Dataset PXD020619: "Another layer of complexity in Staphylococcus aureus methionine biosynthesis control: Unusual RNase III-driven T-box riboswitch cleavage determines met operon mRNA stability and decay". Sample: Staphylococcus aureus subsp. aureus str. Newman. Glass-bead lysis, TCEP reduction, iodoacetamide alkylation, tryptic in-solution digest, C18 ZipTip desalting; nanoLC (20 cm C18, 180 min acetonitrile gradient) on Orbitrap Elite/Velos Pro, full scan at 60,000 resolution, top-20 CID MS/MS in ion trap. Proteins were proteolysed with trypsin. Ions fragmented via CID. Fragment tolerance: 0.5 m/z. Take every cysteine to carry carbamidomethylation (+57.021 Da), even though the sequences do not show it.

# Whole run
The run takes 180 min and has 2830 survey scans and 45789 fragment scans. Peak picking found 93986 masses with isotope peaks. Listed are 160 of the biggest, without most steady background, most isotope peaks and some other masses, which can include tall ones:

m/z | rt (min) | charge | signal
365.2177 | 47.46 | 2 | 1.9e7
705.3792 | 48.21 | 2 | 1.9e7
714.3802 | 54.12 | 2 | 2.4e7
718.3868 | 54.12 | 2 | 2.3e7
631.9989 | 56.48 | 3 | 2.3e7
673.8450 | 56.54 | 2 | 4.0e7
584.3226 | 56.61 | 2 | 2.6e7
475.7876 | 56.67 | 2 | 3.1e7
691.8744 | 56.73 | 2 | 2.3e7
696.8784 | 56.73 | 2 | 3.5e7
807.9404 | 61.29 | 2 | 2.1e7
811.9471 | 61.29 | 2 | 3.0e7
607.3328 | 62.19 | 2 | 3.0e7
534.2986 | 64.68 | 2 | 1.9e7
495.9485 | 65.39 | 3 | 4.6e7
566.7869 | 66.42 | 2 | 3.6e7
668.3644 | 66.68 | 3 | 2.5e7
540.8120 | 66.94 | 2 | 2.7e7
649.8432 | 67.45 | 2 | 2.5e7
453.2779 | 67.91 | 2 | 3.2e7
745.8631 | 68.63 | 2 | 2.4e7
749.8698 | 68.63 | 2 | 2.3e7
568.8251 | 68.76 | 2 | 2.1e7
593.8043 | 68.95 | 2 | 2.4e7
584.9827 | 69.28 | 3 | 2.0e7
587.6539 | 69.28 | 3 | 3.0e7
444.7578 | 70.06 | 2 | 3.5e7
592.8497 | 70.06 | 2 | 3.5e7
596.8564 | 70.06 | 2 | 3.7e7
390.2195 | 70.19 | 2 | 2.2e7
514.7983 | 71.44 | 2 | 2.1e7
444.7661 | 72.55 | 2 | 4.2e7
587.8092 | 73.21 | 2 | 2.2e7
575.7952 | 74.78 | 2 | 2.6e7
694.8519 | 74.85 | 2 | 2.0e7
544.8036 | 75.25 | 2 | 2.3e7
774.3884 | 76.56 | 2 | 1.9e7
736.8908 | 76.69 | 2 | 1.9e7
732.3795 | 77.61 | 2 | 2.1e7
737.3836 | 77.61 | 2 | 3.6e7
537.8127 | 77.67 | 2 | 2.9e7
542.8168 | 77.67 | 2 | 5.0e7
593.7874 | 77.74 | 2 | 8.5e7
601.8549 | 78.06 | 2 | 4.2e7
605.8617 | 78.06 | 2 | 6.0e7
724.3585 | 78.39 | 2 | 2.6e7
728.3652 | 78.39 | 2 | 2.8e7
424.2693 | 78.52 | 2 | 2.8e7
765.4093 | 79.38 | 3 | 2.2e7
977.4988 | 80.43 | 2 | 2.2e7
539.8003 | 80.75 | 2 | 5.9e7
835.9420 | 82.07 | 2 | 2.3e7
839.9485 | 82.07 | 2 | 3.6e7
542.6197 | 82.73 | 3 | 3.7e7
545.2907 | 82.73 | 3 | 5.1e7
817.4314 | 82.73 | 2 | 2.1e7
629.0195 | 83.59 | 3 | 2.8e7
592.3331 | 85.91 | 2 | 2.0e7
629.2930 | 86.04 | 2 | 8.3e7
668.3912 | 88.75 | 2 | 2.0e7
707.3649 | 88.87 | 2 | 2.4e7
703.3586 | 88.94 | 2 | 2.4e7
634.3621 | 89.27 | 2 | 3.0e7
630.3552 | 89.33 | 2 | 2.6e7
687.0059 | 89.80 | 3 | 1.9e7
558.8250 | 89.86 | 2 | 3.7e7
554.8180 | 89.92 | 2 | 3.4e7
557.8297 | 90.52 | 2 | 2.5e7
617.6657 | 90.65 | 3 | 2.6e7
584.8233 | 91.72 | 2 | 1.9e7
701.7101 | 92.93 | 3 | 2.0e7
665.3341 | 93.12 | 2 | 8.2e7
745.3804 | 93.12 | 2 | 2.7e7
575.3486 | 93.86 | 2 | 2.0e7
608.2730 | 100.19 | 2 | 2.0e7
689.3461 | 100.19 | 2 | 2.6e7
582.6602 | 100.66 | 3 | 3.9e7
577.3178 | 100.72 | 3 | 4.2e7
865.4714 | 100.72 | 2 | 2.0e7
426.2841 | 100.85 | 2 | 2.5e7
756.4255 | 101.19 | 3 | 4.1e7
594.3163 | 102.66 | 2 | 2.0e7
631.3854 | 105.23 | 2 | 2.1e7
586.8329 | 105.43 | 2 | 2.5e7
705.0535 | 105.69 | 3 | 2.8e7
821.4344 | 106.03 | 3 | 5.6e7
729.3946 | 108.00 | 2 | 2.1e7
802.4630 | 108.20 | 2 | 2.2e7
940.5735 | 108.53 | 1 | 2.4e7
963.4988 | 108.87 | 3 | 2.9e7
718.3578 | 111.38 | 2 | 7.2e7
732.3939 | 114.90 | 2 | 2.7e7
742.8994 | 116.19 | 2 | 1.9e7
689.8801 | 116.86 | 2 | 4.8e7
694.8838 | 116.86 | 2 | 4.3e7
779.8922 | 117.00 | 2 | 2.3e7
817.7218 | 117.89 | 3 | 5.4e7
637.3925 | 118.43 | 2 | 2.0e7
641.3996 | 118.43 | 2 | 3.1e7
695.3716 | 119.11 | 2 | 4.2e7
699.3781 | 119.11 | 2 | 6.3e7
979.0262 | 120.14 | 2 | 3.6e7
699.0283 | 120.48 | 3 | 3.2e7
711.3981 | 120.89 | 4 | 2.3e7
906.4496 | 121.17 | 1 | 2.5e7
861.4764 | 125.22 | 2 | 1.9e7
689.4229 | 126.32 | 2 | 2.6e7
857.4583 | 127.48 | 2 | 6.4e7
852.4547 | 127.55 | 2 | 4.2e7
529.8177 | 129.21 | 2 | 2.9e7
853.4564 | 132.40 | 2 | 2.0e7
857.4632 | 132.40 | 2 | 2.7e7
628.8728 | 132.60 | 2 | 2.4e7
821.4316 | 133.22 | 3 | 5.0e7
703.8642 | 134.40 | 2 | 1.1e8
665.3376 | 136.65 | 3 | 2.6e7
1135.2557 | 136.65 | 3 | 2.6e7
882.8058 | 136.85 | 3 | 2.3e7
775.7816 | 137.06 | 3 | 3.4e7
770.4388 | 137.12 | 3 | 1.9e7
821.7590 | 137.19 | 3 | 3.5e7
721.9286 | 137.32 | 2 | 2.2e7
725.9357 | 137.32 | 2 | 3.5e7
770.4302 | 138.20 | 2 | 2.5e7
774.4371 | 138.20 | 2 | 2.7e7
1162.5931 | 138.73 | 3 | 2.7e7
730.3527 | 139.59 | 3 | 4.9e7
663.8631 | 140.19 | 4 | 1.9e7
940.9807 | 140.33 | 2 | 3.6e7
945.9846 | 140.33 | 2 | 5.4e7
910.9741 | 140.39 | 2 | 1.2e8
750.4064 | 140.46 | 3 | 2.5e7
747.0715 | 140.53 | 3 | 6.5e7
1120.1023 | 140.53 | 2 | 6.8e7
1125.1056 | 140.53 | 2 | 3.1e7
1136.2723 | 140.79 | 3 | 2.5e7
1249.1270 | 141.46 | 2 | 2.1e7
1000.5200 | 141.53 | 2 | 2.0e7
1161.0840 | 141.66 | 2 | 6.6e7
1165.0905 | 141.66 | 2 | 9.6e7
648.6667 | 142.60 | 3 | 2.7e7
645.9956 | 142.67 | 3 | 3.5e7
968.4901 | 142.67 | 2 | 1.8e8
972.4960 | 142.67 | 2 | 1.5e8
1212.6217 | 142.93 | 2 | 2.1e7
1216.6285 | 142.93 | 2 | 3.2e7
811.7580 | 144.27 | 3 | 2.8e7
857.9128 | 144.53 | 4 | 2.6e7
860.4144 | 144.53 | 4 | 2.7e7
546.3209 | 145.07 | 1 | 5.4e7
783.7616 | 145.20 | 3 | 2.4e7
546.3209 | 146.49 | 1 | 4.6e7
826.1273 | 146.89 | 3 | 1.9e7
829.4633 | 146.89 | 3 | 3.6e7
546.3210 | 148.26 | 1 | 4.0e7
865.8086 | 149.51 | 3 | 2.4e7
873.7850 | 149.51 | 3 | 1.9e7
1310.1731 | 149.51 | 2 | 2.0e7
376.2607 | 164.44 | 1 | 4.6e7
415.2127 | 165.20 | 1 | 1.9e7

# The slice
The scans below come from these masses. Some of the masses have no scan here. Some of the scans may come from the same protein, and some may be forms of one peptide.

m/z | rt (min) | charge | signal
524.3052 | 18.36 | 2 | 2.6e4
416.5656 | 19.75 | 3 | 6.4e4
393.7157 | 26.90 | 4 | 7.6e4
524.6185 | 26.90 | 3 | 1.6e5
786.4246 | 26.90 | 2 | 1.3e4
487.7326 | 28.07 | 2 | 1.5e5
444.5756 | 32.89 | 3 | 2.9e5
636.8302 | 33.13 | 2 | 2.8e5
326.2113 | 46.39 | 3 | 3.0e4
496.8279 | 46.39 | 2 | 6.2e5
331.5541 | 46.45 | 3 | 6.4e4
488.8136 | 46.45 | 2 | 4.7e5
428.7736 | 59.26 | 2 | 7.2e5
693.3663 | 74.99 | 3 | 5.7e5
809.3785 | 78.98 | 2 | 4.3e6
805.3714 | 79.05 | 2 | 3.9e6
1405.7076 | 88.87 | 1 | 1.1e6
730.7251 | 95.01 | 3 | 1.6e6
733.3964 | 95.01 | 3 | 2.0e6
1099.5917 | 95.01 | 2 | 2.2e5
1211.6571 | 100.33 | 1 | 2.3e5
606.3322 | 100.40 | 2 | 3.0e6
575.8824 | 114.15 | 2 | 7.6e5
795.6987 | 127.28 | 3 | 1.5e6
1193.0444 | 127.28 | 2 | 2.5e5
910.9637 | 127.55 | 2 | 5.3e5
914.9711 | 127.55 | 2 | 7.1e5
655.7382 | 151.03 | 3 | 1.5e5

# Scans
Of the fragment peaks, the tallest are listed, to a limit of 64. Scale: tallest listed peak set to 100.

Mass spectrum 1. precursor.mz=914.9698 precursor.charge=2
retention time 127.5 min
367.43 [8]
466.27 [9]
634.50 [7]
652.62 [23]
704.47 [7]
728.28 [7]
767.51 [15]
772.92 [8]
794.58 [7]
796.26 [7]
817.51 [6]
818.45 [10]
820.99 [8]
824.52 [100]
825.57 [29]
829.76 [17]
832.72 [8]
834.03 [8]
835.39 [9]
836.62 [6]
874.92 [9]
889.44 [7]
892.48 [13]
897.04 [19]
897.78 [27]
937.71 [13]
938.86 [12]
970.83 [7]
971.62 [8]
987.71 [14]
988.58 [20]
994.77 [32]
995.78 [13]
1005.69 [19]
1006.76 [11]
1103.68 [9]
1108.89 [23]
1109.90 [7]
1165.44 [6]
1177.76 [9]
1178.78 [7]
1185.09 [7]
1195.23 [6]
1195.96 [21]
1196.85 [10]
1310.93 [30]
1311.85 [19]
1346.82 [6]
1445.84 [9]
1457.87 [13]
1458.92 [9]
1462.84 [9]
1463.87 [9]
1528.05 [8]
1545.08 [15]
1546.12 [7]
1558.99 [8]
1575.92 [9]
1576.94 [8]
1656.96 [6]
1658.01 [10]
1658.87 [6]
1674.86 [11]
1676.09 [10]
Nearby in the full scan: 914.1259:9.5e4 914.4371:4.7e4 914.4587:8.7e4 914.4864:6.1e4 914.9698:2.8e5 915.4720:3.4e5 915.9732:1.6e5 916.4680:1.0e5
Interpretation: GNISFDSNGIGDWVIVK[+8.0142]
Confidence: very strong
Competing matches: none found
Labelled peaks: 367.43 is y3+ | 634.50 is b6+ | 652.62 is y5+ | 704.47 is b7-NH3+ | 767.51 is y6+ | 817.51 is b8-H2O+ | 818.45 is b8-NH3+ | 824.52 is y7+ | 825.57 is y7+ M+1 | 829.76 is y15++ | 835.39 is b8+ | 892.48 is b9+ | 937.71 is y8+ | 987.71 is b10-H2O+ | 988.58 is b10-NH3+ | 994.77 is y9+ | 995.78 is y9+ M+1 | 1005.69 is b10+ | 1006.76 is b10+ M+1 | 1108.89 is y10+ | 1109.90 is y10+ M+1 | 1177.76 is b12+ | 1195.96 is y11+ | 1196.85 is y11+ M+1 | 1310.93 is y12+ | 1311.85 is y12+ M+1 | 1346.82 is b13-NH3+ | 1445.84 is b14-NH3+ | 1457.87 is y13+ | 1458.92 is y13+ M+1 | 1462.84 is b14+ | 1463.87 is b14+ M+1 | 1528.05 is y14-NH3+ | 1545.08 is y14+ | 1546.12 is y14+ M+1 | 1558.99 is b15-NH3+ | 1575.92 is b15+ | 1576.94 is b15+ M+1 | 1656.96 is b16-H2O+ | 1658.01 is y15+ | 1658.87 is y15+ M+1 | 1674.86 is b16+

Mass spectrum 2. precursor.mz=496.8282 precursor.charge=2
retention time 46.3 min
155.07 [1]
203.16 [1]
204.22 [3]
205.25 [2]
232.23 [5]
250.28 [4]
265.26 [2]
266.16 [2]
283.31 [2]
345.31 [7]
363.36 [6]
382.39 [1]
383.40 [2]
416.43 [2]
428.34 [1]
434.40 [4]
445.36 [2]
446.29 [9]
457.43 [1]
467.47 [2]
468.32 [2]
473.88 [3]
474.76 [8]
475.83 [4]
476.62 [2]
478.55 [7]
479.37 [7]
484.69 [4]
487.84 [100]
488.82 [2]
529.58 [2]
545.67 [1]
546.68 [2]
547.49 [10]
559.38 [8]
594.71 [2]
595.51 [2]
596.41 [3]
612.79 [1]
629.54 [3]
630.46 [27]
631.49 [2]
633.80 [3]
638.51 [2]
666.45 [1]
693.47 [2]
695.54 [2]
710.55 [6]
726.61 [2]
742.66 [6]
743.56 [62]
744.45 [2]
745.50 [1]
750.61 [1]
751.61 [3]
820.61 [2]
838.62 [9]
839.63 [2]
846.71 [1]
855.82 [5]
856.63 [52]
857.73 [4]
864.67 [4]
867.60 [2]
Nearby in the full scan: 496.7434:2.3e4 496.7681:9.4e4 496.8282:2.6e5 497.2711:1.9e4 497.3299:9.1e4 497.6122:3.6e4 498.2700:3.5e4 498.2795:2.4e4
Interpretation: K[+8.0142]LIALYQK[+8.0142]
Confidence: very strong
Competing matches: none found
Labelled peaks: 232.23 is b2-H2O+ | 250.28 is b2+ | 266.16 is y2-NH3+ | 345.31 is b3-H2O+ | 363.36 is b3+ | 434.40 is b4+ | 446.29 is y3+ | 487.84 is prec-H2O++ | 529.58 is b5-H2O+ | 547.49 is b5+ | 559.38 is y4+ | 630.46 is y5+ | 631.49 is y5+ M+1 | 710.55 is b6+ | 743.56 is y6+ | 744.45 is y6+ M+1 | 820.61 is b7-H2O+ | 838.62 is b7+ | 856.63 is y7+ | 857.73 is y7+ M+1

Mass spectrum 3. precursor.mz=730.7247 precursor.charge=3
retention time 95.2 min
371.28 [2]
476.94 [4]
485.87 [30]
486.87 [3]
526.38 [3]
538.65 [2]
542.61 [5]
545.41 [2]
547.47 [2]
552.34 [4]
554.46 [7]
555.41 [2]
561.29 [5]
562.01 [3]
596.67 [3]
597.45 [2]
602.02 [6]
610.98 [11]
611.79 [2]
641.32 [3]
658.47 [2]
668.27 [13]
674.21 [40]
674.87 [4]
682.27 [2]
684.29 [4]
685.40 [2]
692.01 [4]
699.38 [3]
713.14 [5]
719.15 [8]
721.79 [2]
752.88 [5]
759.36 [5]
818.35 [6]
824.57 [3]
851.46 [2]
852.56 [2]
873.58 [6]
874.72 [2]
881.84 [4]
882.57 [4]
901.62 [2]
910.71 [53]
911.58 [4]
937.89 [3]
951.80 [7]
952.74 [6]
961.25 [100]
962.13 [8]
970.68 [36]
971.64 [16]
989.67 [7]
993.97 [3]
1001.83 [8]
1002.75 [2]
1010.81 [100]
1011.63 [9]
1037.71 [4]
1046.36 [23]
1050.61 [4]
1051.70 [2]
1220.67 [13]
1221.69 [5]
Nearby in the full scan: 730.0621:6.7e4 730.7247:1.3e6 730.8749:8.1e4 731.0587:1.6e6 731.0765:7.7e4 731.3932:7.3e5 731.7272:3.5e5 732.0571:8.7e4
Interpretation: VAVTGQMHGPELPNTIEVLGK
Confidence: very strong
Competing matches: none found
Labelled peaks: 371.28 is b4+ | 485.87 is y9++ | 542.61 is y10++ | 545.41 is y5+ | 554.46 is b11++ | 610.98 is b12++ | 658.47 is y6+ | 668.27 is y19-H2O+++ | 674.21 is y19+++ | 824.57 is b8+ | 873.58 is y8+ | 874.72 is y8+ M+1 | 910.71 is y17++ | 961.25 is y18++ | 970.68 is y9+ | 971.64 is y9+ M+1 | 1010.81 is y19++ | 1046.36 is y20++ | 1220.67 is b12+ | 1221.69 is b12+ M+1

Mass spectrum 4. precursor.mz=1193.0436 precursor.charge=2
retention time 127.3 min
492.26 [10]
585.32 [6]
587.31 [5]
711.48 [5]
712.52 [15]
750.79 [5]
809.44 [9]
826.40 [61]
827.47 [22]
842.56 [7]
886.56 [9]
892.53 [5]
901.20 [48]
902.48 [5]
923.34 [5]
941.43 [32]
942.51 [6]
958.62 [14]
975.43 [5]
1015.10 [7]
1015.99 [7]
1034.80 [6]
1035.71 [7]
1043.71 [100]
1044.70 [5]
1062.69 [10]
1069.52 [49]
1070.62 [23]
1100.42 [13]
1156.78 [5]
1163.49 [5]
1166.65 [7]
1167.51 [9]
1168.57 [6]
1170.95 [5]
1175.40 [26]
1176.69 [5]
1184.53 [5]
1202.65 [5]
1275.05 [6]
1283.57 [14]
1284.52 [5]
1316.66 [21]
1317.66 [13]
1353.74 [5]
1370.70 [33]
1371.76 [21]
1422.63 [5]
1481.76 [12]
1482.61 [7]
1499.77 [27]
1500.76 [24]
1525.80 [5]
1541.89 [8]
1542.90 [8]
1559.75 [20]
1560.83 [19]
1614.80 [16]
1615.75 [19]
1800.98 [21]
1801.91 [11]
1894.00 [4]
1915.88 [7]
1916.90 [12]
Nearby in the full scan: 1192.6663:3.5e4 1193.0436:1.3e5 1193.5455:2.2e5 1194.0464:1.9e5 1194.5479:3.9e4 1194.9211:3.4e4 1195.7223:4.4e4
Interpretation: WLGLDWDESVDKDNGYGPYR
Confidence: very strong
Competing matches: none found
Labelled peaks: 492.26 is y4+ | 585.32 is b5+ | 712.52 is y6+ | 809.44 is y7-NH3+ | 826.40 is y7+ | 827.47 is y7+ M+1 | 886.56 is b7+ | 901.20 is y15++ | 941.43 is y8+ | 942.51 is y8+ M+1 | 958.62 is y16++ | 1015.10 is y17++ | 1043.71 is y18++ | 1069.52 is y9+ | 1070.62 is y9+ M+1 | 1100.42 is y19++ | 1166.65 is y10-H2O+ | 1167.51 is y10-NH3+ | 1168.57 is y10-NH3+ M+1 | 1283.57 is y11+ | 1284.52 is y11+ M+1 | 1316.66 is b11+ | 1317.66 is b11+ M+1 | 1353.74 is y12-NH3+ | 1370.70 is y12+ | 1371.76 is y12+ M+1 | 1481.76 is y13-H2O+ | 1499.77 is y13+ | 1500.76 is y13+ M+1 | 1541.89 is b13-H2O+ | 1542.90 is b13-H2O+ M+1 | 1559.75 is b13+ | 1560.83 is b13+ M+1 | 1614.80 is y14+ | 1615.75 is y14+ M+1 | 1800.98 is y15+ | 1801.91 is y15+ M+1 | 1894.00 is b16+ | 1915.88 is y16+

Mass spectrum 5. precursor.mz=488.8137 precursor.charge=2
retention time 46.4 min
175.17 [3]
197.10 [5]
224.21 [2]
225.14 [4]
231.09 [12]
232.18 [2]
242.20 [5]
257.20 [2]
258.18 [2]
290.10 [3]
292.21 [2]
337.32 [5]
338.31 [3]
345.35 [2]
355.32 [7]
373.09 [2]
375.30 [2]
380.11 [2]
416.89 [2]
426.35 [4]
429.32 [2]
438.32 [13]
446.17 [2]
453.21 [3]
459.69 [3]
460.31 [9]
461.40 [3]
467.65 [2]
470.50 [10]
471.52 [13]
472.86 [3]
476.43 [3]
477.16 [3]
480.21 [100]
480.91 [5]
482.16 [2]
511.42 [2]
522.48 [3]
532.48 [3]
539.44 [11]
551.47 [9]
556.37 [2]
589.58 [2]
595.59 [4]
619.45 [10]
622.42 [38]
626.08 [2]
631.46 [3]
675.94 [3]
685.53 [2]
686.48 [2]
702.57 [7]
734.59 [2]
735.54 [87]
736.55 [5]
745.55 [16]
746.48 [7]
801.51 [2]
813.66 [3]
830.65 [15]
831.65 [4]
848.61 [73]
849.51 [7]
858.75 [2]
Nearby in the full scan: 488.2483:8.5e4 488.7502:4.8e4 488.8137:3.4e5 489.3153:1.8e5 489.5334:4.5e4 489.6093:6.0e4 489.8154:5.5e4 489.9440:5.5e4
Interpretation: KLIALYQK
Confidence: very strong
Competing matches: none found
Labelled peaks: 224.21 is b2-H2O+ | 225.14 is b2-NH3+ | 242.20 is b2+ | 257.20 is y2-H2O+ | 258.18 is y2-NH3+ | 337.32 is b3-H2O+ | 355.32 is b3+ | 426.35 is b4+ | 438.32 is y3+ | 480.21 is prec-H2O++ | 522.48 is b5-NH3+ | 539.44 is b5+ | 551.47 is y4+ | 622.42 is y5+ | 702.57 is b6+ | 735.54 is y6+ | 736.55 is y6+ M+1 | 813.66 is b7-NH3+ | 830.65 is b7+ | 848.61 is y7+ | 849.51 is y7+ M+1

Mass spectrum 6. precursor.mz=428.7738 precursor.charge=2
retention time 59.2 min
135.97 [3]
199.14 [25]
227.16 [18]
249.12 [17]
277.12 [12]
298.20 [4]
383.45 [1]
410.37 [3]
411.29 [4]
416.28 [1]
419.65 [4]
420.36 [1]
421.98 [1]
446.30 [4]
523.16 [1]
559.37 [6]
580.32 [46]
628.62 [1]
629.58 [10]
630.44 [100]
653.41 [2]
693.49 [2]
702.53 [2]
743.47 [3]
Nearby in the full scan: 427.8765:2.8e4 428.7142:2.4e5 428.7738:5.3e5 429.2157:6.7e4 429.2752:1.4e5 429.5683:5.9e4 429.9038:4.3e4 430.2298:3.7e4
Relative to scan 2, the neutral mass is about 136.11 Da lighter. The peaks in common include scan 2's y3+, y4+, y5+ and y6+. Moved by the same mass: scan 2's b3+ to 227.16 (b2+ here), b4+ to 298.20 (b3+ here), b5+ to 411.29 (b4+ here), b7+ to 702.53 (b6+ here).
Interpretation: LIALYQK[+8.0142]
Confidence: very strong
Competing matches: none found
Labelled peaks: 135.97 is immonium Y | 199.14 is a2+ | 227.16 is b2+ | 298.20 is b3+ | 411.29 is b4+ | 419.65 is prec-H2O++ | 446.30 is y3+ | 559.37 is y4+ | 630.44 is y5+ | 702.53 is b6+ | 743.47 is y6+

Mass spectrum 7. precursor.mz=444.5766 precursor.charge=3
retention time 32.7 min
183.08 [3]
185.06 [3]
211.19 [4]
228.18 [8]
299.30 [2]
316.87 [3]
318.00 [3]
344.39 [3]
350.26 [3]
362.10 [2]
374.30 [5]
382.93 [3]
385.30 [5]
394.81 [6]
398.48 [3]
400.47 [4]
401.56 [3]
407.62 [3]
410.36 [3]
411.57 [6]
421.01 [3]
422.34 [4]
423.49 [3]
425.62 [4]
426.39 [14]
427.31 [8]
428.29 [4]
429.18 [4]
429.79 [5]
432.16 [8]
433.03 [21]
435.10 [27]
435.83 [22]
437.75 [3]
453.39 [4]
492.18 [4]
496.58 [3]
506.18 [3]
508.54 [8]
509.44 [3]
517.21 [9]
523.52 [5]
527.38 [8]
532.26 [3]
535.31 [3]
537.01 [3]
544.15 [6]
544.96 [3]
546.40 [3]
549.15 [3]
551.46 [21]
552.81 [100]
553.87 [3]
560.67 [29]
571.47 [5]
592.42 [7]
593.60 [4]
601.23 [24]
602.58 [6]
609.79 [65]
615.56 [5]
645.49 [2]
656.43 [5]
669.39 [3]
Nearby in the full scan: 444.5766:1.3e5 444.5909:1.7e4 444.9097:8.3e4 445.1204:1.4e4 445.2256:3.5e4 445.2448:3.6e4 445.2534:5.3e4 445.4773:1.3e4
Interpretation: LNAQK[+8.0142]LEEENK[+8.0142]
Confidence: very strong
Competing matches: none found
Labelled peaks: 228.18 is b2+ | 299.30 is b3+ | 508.54 is y8-H2O++ | 517.21 is y8++ | 527.38 is y4+ | 552.81 is y9++ | 609.79 is y10++ | 656.43 is y5+

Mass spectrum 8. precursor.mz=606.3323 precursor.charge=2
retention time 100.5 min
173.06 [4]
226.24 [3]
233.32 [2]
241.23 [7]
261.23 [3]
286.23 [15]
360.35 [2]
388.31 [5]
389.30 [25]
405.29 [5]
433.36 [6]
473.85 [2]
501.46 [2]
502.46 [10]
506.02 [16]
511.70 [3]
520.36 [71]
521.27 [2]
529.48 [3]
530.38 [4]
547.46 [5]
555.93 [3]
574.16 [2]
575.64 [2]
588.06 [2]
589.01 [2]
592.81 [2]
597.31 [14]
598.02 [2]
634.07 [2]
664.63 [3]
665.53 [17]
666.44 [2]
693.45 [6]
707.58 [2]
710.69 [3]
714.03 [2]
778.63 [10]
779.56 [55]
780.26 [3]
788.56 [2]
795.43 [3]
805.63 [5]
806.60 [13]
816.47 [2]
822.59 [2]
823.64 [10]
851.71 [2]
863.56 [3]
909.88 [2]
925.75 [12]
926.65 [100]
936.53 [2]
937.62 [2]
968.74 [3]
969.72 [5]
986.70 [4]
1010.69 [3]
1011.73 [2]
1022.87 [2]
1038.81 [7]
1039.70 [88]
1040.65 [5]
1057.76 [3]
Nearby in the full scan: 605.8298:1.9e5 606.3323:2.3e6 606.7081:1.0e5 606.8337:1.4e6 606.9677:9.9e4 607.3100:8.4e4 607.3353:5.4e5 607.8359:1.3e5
Interpretation: TALFNYLYAK[+8.0142]
Confidence: very strong
Competing matches: none found
Labelled peaks: 226.24 is y2+ | 286.23 is b3+ | 389.30 is y3+ | 405.29 is a4+ | 433.36 is b4+ | 502.46 is y4+ | 520.36 is y8++ | 529.48 is b5-H2O+ | 530.38 is b5-NH3+ | 547.46 is b5+ | 555.93 is y9++ | 597.31 is prec-H2O++ | 665.53 is y5+ | 666.44 is y5+ M+1 | 693.45 is b6-NH3+ | 779.56 is y6+ | 805.63 is b7-H2O+ | 806.60 is b7-NH3+ | 823.64 is b7+ | 926.65 is y7+ | 968.74 is b8-H2O+ | 969.72 is b8-NH3+ | 986.70 is b8+ | 1039.70 is y8+ | 1057.76 is b9+

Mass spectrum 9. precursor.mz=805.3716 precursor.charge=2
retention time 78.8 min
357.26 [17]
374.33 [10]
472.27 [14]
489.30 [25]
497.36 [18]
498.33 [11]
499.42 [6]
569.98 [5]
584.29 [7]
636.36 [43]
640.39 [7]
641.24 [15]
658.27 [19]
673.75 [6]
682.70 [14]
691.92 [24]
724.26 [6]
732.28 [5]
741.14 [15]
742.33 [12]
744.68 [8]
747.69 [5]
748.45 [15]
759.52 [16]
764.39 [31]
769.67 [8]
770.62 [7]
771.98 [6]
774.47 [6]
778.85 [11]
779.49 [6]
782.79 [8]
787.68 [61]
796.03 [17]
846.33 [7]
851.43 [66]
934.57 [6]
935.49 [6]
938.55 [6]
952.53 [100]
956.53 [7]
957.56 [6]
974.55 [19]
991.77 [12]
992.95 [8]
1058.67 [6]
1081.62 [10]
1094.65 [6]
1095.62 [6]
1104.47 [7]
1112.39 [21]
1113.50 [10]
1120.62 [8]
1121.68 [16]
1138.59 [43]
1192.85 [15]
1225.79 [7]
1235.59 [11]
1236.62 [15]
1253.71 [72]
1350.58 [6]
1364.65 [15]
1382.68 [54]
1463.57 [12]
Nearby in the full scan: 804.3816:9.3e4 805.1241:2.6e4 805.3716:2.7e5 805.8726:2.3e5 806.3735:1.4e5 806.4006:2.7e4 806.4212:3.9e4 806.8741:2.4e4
Interpretation: NLEDGETSQFDNLK
Confidence: very strong
Competing matches: none found
Labelled peaks: 357.26 is b3+ | 374.33 is y3+ | 472.27 is b4+ | 489.30 is y4+ | 569.98 is y10++ | 636.36 is y5+ | 640.39 is b6-H2O+ | 641.24 is b6-NH3+ | 658.27 is b6+ | 691.92 is y12++ | 748.45 is y13++ | 759.52 is b7+ | 764.39 is y6+ | 846.33 is b8+ | 851.43 is y7+ | 934.57 is y8-H2O+ | 935.49 is y8-NH3+ | 952.53 is y8+ | 956.53 is b9-H2O+ | 974.55 is b9+ | 1081.62 is y9+ | 1104.47 is b10-NH3+ | 1120.62 is y10-H2O+ | 1121.68 is b10+ | 1138.59 is y10+ | 1235.59 is y11-H2O+ | 1236.62 is b11+ | 1253.71 is y11+ | 1350.58 is b12+ | 1364.65 is y12-H2O+ | 1382.68 is y12+ | 1463.57 is b13+

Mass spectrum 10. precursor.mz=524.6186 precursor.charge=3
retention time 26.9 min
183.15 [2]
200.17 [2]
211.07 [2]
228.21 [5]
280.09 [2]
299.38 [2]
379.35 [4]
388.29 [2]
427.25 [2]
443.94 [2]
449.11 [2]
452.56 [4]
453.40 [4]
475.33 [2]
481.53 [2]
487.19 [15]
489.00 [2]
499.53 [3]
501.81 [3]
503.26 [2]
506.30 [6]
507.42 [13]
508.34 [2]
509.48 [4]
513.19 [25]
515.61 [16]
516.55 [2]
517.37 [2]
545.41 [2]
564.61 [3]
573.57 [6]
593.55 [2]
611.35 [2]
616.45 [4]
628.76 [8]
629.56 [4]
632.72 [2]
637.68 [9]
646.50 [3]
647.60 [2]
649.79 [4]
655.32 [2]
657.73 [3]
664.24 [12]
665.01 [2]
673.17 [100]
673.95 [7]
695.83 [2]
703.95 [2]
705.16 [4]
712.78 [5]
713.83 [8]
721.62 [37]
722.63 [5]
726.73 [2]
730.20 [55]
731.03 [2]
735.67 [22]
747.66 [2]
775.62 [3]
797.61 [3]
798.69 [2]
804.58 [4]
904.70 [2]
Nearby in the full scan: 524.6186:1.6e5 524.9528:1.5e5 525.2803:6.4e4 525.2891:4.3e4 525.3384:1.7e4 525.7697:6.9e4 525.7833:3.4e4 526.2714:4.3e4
Against scan 7, this peptide measures about 240.13 Da heavier. Shared peaks include that scan's b2+. Shifted by that mass, divided by the ion's charge: scan 7's y8++ to 637.68 (y10++ here), y9++ to 673.17 (y11++ here), y10++ to 730.20 (y12++ here).
Interpretation: LNAQKLEEENKQK
Confidence: very strong
Competing matches: none found
Labelled peaks: 211.07 is b2-NH3+ | 228.21 is b2+ | 388.29 is y6++ | 487.19 is y12+++ | 509.48 is y8++ | 637.68 is y10++ | 646.50 is y5+ | 664.24 is y11-H2O++ or y11-NH3++ | 673.17 is y11++ | 730.20 is y12++ | 797.61 is b7+

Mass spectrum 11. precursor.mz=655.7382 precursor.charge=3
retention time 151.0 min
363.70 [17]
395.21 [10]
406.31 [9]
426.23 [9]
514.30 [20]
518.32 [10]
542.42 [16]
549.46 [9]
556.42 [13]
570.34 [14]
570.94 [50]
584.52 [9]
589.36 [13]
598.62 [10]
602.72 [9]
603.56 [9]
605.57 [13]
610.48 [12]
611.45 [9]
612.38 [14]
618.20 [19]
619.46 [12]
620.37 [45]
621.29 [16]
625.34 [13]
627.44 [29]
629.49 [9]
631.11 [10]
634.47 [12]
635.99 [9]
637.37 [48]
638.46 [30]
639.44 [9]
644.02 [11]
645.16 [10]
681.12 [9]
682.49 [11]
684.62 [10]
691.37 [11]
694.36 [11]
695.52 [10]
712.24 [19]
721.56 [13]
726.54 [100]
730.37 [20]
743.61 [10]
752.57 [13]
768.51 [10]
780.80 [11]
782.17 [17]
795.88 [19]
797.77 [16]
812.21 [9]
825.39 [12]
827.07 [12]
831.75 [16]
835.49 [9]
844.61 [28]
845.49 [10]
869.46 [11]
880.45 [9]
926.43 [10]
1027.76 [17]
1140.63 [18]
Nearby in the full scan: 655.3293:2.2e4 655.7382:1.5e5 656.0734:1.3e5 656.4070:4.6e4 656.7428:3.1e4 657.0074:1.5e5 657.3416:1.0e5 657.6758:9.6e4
Interpretation: FMINVLPIVLVPLIVER
Confidence: strong
Competing matches: none found
Labelled peaks: 514.30 is b9++ | 570.94 is b10++ | 620.37 is b11++ | 629.49 is y5+ | 681.12 is y12++ | 726.54 is y6+ | 782.17 is b14++ | 825.39 is y7+ | 831.75 is b15++ | 1027.76 is b9+ | 1140.63 is b10+

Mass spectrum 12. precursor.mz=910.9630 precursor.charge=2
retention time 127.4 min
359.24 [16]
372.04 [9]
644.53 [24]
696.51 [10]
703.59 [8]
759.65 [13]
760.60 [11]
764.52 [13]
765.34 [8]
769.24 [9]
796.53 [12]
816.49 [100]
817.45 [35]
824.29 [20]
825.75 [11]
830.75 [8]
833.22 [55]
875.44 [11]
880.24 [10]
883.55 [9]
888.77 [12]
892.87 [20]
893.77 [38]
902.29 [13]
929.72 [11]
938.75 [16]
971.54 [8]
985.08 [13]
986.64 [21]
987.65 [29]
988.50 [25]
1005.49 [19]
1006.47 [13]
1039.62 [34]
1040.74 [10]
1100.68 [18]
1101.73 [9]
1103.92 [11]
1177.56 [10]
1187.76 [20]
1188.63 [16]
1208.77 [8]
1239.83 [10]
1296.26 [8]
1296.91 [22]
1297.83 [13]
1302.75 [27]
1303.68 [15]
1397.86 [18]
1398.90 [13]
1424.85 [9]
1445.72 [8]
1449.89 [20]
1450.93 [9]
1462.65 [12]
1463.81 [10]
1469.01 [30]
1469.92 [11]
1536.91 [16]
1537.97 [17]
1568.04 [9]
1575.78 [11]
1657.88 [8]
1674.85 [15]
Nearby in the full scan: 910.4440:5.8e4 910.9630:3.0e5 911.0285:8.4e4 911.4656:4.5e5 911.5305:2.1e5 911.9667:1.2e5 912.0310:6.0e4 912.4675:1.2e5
Against scan 1, this peptide measures about 8.01 Da lighter. The peaks in common include scan 1's b10+, b12+, b14+, b15+ and b16+. Moved by the same mass: scan 1's y3+ to 359.24, y5+ to 644.53, y6+ to 759.65, y7+ to 816.49, y8+ to 929.72.
Interpretation: GNISFDSNGIGDWVIVK
Confidence: very strong
Competing matches: none found
Labelled peaks: 359.24 is y3+ | 644.53 is y5+ | 759.65 is y6+ | 769.24 is y14++ | 816.49 is y7+ | 817.45 is y7+ M+1 | 825.75 is y15++ | 875.44 is b9-NH3+ | 902.29 is prec-H2O++ | 929.72 is y8+ | 986.64 is y9+ | 1005.49 is b10+ | 1006.47 is b10+ M+1 | 1100.68 is y10+ | 1101.73 is y10+ M+1 | 1177.56 is b12+ | 1187.76 is y11+ | 1188.63 is y11+ M+1 | 1302.75 is y12+ | 1303.68 is y12+ M+1 | 1445.72 is b14-NH3+ | 1449.89 is y13+ | 1450.93 is y13+ M+1 | 1462.65 is b14+ | 1463.81 is b14+ M+1 | 1536.91 is y14+ | 1537.97 is y14+ M+1 | 1575.78 is b15+ | 1657.88 is b16-NH3+ | 1674.85 is b16+

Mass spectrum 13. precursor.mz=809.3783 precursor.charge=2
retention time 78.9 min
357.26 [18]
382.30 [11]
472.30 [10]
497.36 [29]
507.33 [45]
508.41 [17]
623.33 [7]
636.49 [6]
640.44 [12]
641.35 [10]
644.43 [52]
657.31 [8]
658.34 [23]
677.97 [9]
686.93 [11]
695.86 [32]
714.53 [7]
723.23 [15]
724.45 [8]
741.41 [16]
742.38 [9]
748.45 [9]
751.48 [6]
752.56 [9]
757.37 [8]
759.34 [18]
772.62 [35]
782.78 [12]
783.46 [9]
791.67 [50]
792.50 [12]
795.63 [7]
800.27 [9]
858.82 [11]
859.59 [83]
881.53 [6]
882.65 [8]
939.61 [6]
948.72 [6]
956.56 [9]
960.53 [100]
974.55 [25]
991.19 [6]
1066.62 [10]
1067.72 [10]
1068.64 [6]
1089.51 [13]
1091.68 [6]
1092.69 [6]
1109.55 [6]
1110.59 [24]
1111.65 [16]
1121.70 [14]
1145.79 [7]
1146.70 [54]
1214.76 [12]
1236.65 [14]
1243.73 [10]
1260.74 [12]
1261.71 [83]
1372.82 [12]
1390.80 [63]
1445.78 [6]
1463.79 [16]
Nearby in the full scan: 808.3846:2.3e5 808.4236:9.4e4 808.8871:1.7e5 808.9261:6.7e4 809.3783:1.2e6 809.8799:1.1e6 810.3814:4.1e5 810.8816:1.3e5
Relative to scan 9, the neutral mass is about 8.01 Da heavier. Recurring here: scan 9's b3+, b4+, b6+, b7+, b9+, b10+, b11+ and b13+. Moved by the same mass: scan 9's y3+ to 382.30, y4+ to 497.36, y5+ to 644.43, y6+ to 772.62, y7+ to 859.59.
Interpretation: NLEDGETSQFDNLK[+8.0142]
Confidence: very strong
Competing matches: none found
Labelled peaks: 357.26 is b3+ | 382.30 is y3+ | 472.30 is b4+ | 497.36 is y4+ | 640.44 is b6-H2O+ | 644.43 is y5+ | 658.34 is b6+ | 686.93 is y12-H2O++ | 695.86 is y12++ | 741.41 is b7-H2O+ | 752.56 is y13++ | 759.34 is b7+ | 772.62 is y6+ | 859.59 is y7+ | 956.56 is b9-H2O+ | 960.53 is y8+ | 974.55 is b9+ | 1121.70 is b10+ | 1146.70 is y10+ | 1236.65 is b11+ | 1243.73 is y11-H2O+ | 1261.71 is y11+ | 1372.82 is y12-H2O+ | 1390.80 is y12+ | 1445.78 is b13-H2O+ | 1463.79 is b13+

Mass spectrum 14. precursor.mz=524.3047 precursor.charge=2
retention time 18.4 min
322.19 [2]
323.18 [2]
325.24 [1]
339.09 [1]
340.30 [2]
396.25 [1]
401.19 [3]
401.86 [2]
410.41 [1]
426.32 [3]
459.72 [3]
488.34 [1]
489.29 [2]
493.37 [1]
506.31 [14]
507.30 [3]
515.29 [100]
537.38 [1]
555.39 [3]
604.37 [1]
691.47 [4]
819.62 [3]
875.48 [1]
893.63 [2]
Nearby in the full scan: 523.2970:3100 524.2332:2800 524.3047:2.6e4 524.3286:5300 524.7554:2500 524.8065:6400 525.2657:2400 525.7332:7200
Interpretation: EVQK[+8.0142]ETGIK[+8.0142]
Confidence: very strong
Competing matches: none found
Labelled peaks: 325.24 is y3+ | 426.32 is y4+ | 459.72 is y8++ | 493.37 is b4+ | 515.29 is prec-H2O++ | 555.39 is y5+ | 691.47 is y6+ | 819.62 is y7+

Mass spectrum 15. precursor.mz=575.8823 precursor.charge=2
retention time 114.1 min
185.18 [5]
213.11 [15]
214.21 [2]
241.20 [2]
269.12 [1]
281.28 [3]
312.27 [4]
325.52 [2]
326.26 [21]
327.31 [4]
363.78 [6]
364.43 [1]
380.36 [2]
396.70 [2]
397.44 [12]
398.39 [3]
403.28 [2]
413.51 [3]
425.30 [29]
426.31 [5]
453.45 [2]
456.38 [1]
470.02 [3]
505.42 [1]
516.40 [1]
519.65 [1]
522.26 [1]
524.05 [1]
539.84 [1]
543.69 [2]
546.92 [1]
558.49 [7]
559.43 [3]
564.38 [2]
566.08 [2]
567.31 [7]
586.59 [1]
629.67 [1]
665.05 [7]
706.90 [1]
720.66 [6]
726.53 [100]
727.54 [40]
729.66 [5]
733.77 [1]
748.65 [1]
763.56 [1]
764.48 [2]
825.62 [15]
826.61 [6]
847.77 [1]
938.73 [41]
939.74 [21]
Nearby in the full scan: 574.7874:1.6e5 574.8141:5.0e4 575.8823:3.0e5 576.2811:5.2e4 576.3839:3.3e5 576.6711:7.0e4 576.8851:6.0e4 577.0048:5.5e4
Relative to scan 11, the neutral mass is about 814.44 Da lighter. The peaks in common include that scan's y6+ and y7+. Moved by the same mass: that scan's b9+ to 213.11 (b2+ here), b10+ to 326.26 (b3+ here).
Interpretation: IVLVPLIVER
Confidence: very strong
Competing matches: none found
Labelled peaks: 185.18 is a2+ | 213.11 is b2+ | 326.26 is b3+ | 363.78 is y6++ | 397.44 is a4+ | 403.28 is y3+ | 413.51 is y7++ | 425.30 is b4+ | 426.31 is b4+ M+1 | 470.02 is y8++ | 720.66 is a7+ | 726.53 is y6+ | 727.54 is y6+ M+1 | 825.62 is y7+ | 826.61 is y7+ M+1 | 938.73 is y8+ | 939.74 is y8+ M+1

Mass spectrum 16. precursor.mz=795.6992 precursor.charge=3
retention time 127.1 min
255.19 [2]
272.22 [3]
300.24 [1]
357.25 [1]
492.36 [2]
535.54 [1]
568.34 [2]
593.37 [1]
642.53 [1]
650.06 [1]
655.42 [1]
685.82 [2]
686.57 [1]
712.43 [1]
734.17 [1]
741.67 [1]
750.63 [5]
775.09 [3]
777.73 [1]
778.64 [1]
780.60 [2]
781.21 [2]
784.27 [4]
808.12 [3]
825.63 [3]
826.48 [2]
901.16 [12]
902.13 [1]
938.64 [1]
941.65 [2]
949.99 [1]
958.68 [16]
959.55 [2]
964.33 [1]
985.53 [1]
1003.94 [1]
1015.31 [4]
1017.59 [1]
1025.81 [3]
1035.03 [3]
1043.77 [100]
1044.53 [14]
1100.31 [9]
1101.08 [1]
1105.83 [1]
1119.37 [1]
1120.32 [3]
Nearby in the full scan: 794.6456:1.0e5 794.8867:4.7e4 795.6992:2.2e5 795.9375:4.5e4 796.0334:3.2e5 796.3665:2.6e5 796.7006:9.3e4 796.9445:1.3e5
Same neutral mass as scan 4, in a different charge state and at about the same time. The peaks in common include that scan's y4+, y15++, y16++, y18++ and y19++.
Interpretation: WLGLDWDESVDKDNGYGPYR
Confidence: very strong
Competing matches: none found
Labelled peaks: 272.22 is a2+ | 492.36 is y4+ | 750.63 is y13++ | 808.12 is y14++ | 901.16 is y15++ | 958.68 is y16++ | 1043.77 is y18++ | 1100.31 is y19++

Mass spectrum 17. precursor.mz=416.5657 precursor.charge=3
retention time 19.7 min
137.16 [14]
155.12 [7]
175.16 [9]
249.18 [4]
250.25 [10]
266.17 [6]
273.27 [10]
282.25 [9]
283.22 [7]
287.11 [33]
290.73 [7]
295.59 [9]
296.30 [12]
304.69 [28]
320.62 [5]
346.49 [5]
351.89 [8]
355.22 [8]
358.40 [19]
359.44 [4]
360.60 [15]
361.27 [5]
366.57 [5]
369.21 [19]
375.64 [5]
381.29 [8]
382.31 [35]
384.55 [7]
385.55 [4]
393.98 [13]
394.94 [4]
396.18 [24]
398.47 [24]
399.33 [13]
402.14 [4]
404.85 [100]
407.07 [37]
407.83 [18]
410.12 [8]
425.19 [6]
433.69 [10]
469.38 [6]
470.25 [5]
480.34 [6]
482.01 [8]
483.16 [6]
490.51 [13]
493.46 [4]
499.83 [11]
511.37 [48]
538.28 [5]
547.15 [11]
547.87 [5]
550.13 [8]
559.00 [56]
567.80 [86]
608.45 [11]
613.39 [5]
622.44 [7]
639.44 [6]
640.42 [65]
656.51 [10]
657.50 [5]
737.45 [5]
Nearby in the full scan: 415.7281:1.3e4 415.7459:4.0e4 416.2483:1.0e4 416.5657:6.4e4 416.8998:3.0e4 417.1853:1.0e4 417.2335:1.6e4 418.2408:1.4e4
Interpretation: LK[+8.0142]ETQEEVQK[+8.0142]
Confidence: very strong
Competing matches: none found
Labelled peaks: 137.16 is y1-H2O+ | 155.12 is y1+ | 250.25 is b2+ | 304.69 is b5++ | 369.21 is b6++ | 382.31 is y3+ | 433.69 is b7++ | 480.34 is b4+ | 499.83 is y8++ | 511.37 is y4+ | 567.80 is y9++ | 608.45 is b5+ | 640.42 is y5+ | 737.45 is b6+

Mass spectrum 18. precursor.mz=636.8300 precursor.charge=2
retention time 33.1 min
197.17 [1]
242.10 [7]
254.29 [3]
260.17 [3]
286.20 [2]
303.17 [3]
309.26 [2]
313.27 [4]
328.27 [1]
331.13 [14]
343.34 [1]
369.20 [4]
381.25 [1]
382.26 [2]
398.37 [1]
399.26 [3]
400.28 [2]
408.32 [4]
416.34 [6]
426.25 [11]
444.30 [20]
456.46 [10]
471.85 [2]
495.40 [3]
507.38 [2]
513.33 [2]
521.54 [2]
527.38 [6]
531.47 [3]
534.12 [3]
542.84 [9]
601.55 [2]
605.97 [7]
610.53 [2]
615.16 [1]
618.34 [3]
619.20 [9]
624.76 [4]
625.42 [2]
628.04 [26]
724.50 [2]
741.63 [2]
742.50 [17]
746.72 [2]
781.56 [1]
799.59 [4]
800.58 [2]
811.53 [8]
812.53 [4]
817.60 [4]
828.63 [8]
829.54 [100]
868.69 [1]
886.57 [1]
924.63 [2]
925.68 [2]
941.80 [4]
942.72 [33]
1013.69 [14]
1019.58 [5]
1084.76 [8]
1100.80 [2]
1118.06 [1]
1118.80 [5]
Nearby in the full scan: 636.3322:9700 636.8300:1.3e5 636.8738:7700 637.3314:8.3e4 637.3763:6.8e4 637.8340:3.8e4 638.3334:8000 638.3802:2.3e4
Interpretation: TSAAISNTASDVK[+8.0142]
Confidence: very strong
Competing matches: none found
Labelled peaks: 242.10 is b3-H2O+ | 254.29 is y2+ | 260.17 is b3+ | 303.17 is a4+ | 313.27 is b4-H2O+ | 331.13 is b4+ | 369.20 is y3+ | 416.34 is a5+ | 426.25 is b5-H2O+ | 444.30 is b5+ | 456.46 is y4+ | 513.33 is b6-H2O+ | 527.38 is y5+ | 531.47 is b6+ | 542.84 is y11++ | 610.53 is y6-H2O+ | 628.04 is prec-H2O++ | 742.50 is y7+ | 799.59 is b9-H2O+ | 811.53 is y8-H2O+ | 817.60 is b9+ | 829.54 is y8+ | 925.68 is y9-NH3+ | 942.72 is y9+ | 1013.69 is y10+ | 1019.58 is b11+ | 1084.76 is y11+ | 1118.80 is b12+

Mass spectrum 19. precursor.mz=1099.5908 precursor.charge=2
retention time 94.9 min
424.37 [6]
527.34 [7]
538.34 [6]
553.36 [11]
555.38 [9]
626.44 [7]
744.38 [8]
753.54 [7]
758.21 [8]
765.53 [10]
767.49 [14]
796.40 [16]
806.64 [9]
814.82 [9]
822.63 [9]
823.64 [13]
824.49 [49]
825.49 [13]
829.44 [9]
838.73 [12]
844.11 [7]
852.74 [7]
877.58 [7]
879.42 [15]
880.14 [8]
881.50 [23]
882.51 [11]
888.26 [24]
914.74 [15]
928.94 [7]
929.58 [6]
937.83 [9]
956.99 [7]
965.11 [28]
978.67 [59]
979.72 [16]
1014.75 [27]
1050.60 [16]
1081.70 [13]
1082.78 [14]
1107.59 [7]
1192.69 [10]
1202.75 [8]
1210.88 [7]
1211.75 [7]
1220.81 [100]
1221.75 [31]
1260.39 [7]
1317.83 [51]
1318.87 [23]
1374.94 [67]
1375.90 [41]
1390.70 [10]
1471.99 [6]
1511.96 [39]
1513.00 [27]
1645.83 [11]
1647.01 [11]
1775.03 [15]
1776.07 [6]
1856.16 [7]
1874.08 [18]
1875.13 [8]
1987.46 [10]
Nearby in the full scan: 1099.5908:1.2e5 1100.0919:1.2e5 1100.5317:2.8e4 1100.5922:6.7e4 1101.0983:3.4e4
Compared with scan 3, this peptide measures about 8.01 Da heavier. Recurring here: that scan's b8+. Moved by the same mass, divided by the ion's charge: scan 3's y5+ to 553.36, y9+ to 978.67, y17++ to 914.74, y18++ to 965.11, y19++ to 1014.75.
Interpretation: VAVTGQMHGPELPNTIEVLGK[+8.0142]
Confidence: very strong
Competing matches: none found
Labelled peaks: 424.37 is y4+ | 538.34 is b6-H2O+ | 553.36 is y5+ | 767.49 is y7+ | 806.64 is b8-H2O+ | 823.64 is b16++ | 824.49 is b8+ | 825.49 is b8+ M+1 | 881.50 is b9+ | 882.51 is b9+ M+1 | 888.26 is b17++ | 914.74 is y17++ | 937.83 is b18++ | 965.11 is y18++ | 978.67 is y9+ | 979.72 is y9+ M+1 | 1014.75 is y19++ | 1107.59 is b11+ | 1192.69 is a12+ | 1220.81 is y11+ | 1221.75 is y11+ M+1 | 1317.83 is y12+ | 1318.87 is y12+ M+1 | 1374.94 is y13+ | 1375.90 is y13+ M+1 | 1511.96 is y14+ | 1513.00 is y14+ M+1 | 1645.83 is b16+ | 1647.01 is b16+ M+1 | 1775.03 is b17+ | 1776.07 is b17+ M+1 | 1856.16 is b18-H2O+ | 1874.08 is b18+ | 1875.13 is b18+ M+1

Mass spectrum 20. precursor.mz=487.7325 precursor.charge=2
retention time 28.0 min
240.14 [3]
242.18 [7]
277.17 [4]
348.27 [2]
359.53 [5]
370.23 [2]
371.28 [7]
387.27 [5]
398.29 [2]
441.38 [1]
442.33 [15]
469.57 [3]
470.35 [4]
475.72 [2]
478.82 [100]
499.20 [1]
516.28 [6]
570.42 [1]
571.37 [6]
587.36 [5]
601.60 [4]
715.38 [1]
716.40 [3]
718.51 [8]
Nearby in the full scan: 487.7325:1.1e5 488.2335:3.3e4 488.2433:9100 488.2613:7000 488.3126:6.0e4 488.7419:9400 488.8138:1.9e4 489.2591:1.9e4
Interpretation: QQFEAEGR[+10.0083]
Confidence: very strong
Competing matches: none found
Labelled peaks: 240.14 is b2-NH3+ | 242.18 is y2+ | 371.28 is y3+ | 387.27 is b3-NH3+ | 442.33 is y4+ | 478.82 is prec-H2O++ | 516.28 is b4-NH3+ | 571.37 is y5+ | 587.36 is b5-NH3+ | 715.38 is b6-H2O+ | 716.40 is b6-NH3+ | 718.51 is y6+

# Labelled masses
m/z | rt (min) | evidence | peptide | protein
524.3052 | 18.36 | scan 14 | EVQK[+8.0142]ETGIK[+8.0142] | gltX
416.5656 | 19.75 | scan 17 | LK[+8.0142]ETQEEVQK[+8.0142] | atpF
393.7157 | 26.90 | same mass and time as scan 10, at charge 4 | LNAQKLEEENKQK | atpF
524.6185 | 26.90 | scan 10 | LNAQKLEEENKQK | atpF
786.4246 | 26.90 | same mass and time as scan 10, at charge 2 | LNAQKLEEENKQK | atpF
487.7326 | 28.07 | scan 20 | QQFEAEGR[+10.0083] | gltX
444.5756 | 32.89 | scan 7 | LNAQK[+8.0142]LEEENK[+8.0142] | atpF
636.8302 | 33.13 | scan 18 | TSAAISNTASDVK[+8.0142] | Uncharacterized protein (A0AAW4Y3Z3)
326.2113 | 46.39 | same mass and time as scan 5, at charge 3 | KLIALYQK | gltX
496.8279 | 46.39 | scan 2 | K[+8.0142]LIALYQK[+8.0142] | gltX
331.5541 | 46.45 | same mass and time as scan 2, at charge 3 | K[+8.0142]LIALYQK[+8.0142] | gltX
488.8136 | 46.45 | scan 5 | KLIALYQK | gltX
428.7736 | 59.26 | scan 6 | LIALYQK[+8.0142] | gltX
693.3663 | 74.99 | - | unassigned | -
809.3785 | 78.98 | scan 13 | NLEDGETSQFDNLK[+8.0142] | gltX
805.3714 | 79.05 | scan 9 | NLEDGETSQFDNLK | gltX
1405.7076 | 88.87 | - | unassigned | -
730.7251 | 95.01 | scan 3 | VAVTGQMHGPELPNTIEVLGK | gltX
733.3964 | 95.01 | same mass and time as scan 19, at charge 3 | VAVTGQMHGPELPNTIEVLGK[+8.0142] | gltX
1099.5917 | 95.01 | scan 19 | VAVTGQMHGPELPNTIEVLGK[+8.0142] | gltX
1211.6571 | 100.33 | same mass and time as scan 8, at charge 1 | TALFNYLYAK[+8.0142] | gltX
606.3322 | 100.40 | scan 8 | TALFNYLYAK[+8.0142] | gltX
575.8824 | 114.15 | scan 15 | IVLVPLIVER | Uncharacterized protein (A0AAW4Y3Z3)
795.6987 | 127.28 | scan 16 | WLGLDWDESVDKDNGYGPYR | gltX
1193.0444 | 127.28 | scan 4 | WLGLDWDESVDKDNGYGPYR | gltX
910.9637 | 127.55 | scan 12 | GNISFDSNGIGDWVIVK | gltX
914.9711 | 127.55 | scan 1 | GNISFDSNGIGDWVIVK[+8.0142] | gltX
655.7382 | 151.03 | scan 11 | FMINVLPIVLVPLIVER | Uncharacterized protein (A0AAW4Y3Z3)

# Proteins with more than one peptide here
- Scans 1, 2, 3, 4, 5, 6, 8, 9, 12, 13, 14, 16, 19 and 20: 9 peptides of Glutamate--tRNA ligase (gltX, A6QEI0). These scans cover residues 24-33, 51-84, 144-151, 173-189, 365-372, 435-443 and 453-473 of its 484 residues.
- Scans 7, 10 and 17: 3 peptides of ATP synthase subunit b (atpF, A6QIV1). These scans cover residues 66-88 of its 173 residues.
- Scans 11, 15 and 18: 3 peptides of Uncharacterized protein (LB359_00805, A0AAW4Y3Z3). These scans cover residues 9-25 and 48-60 of its 227 residues.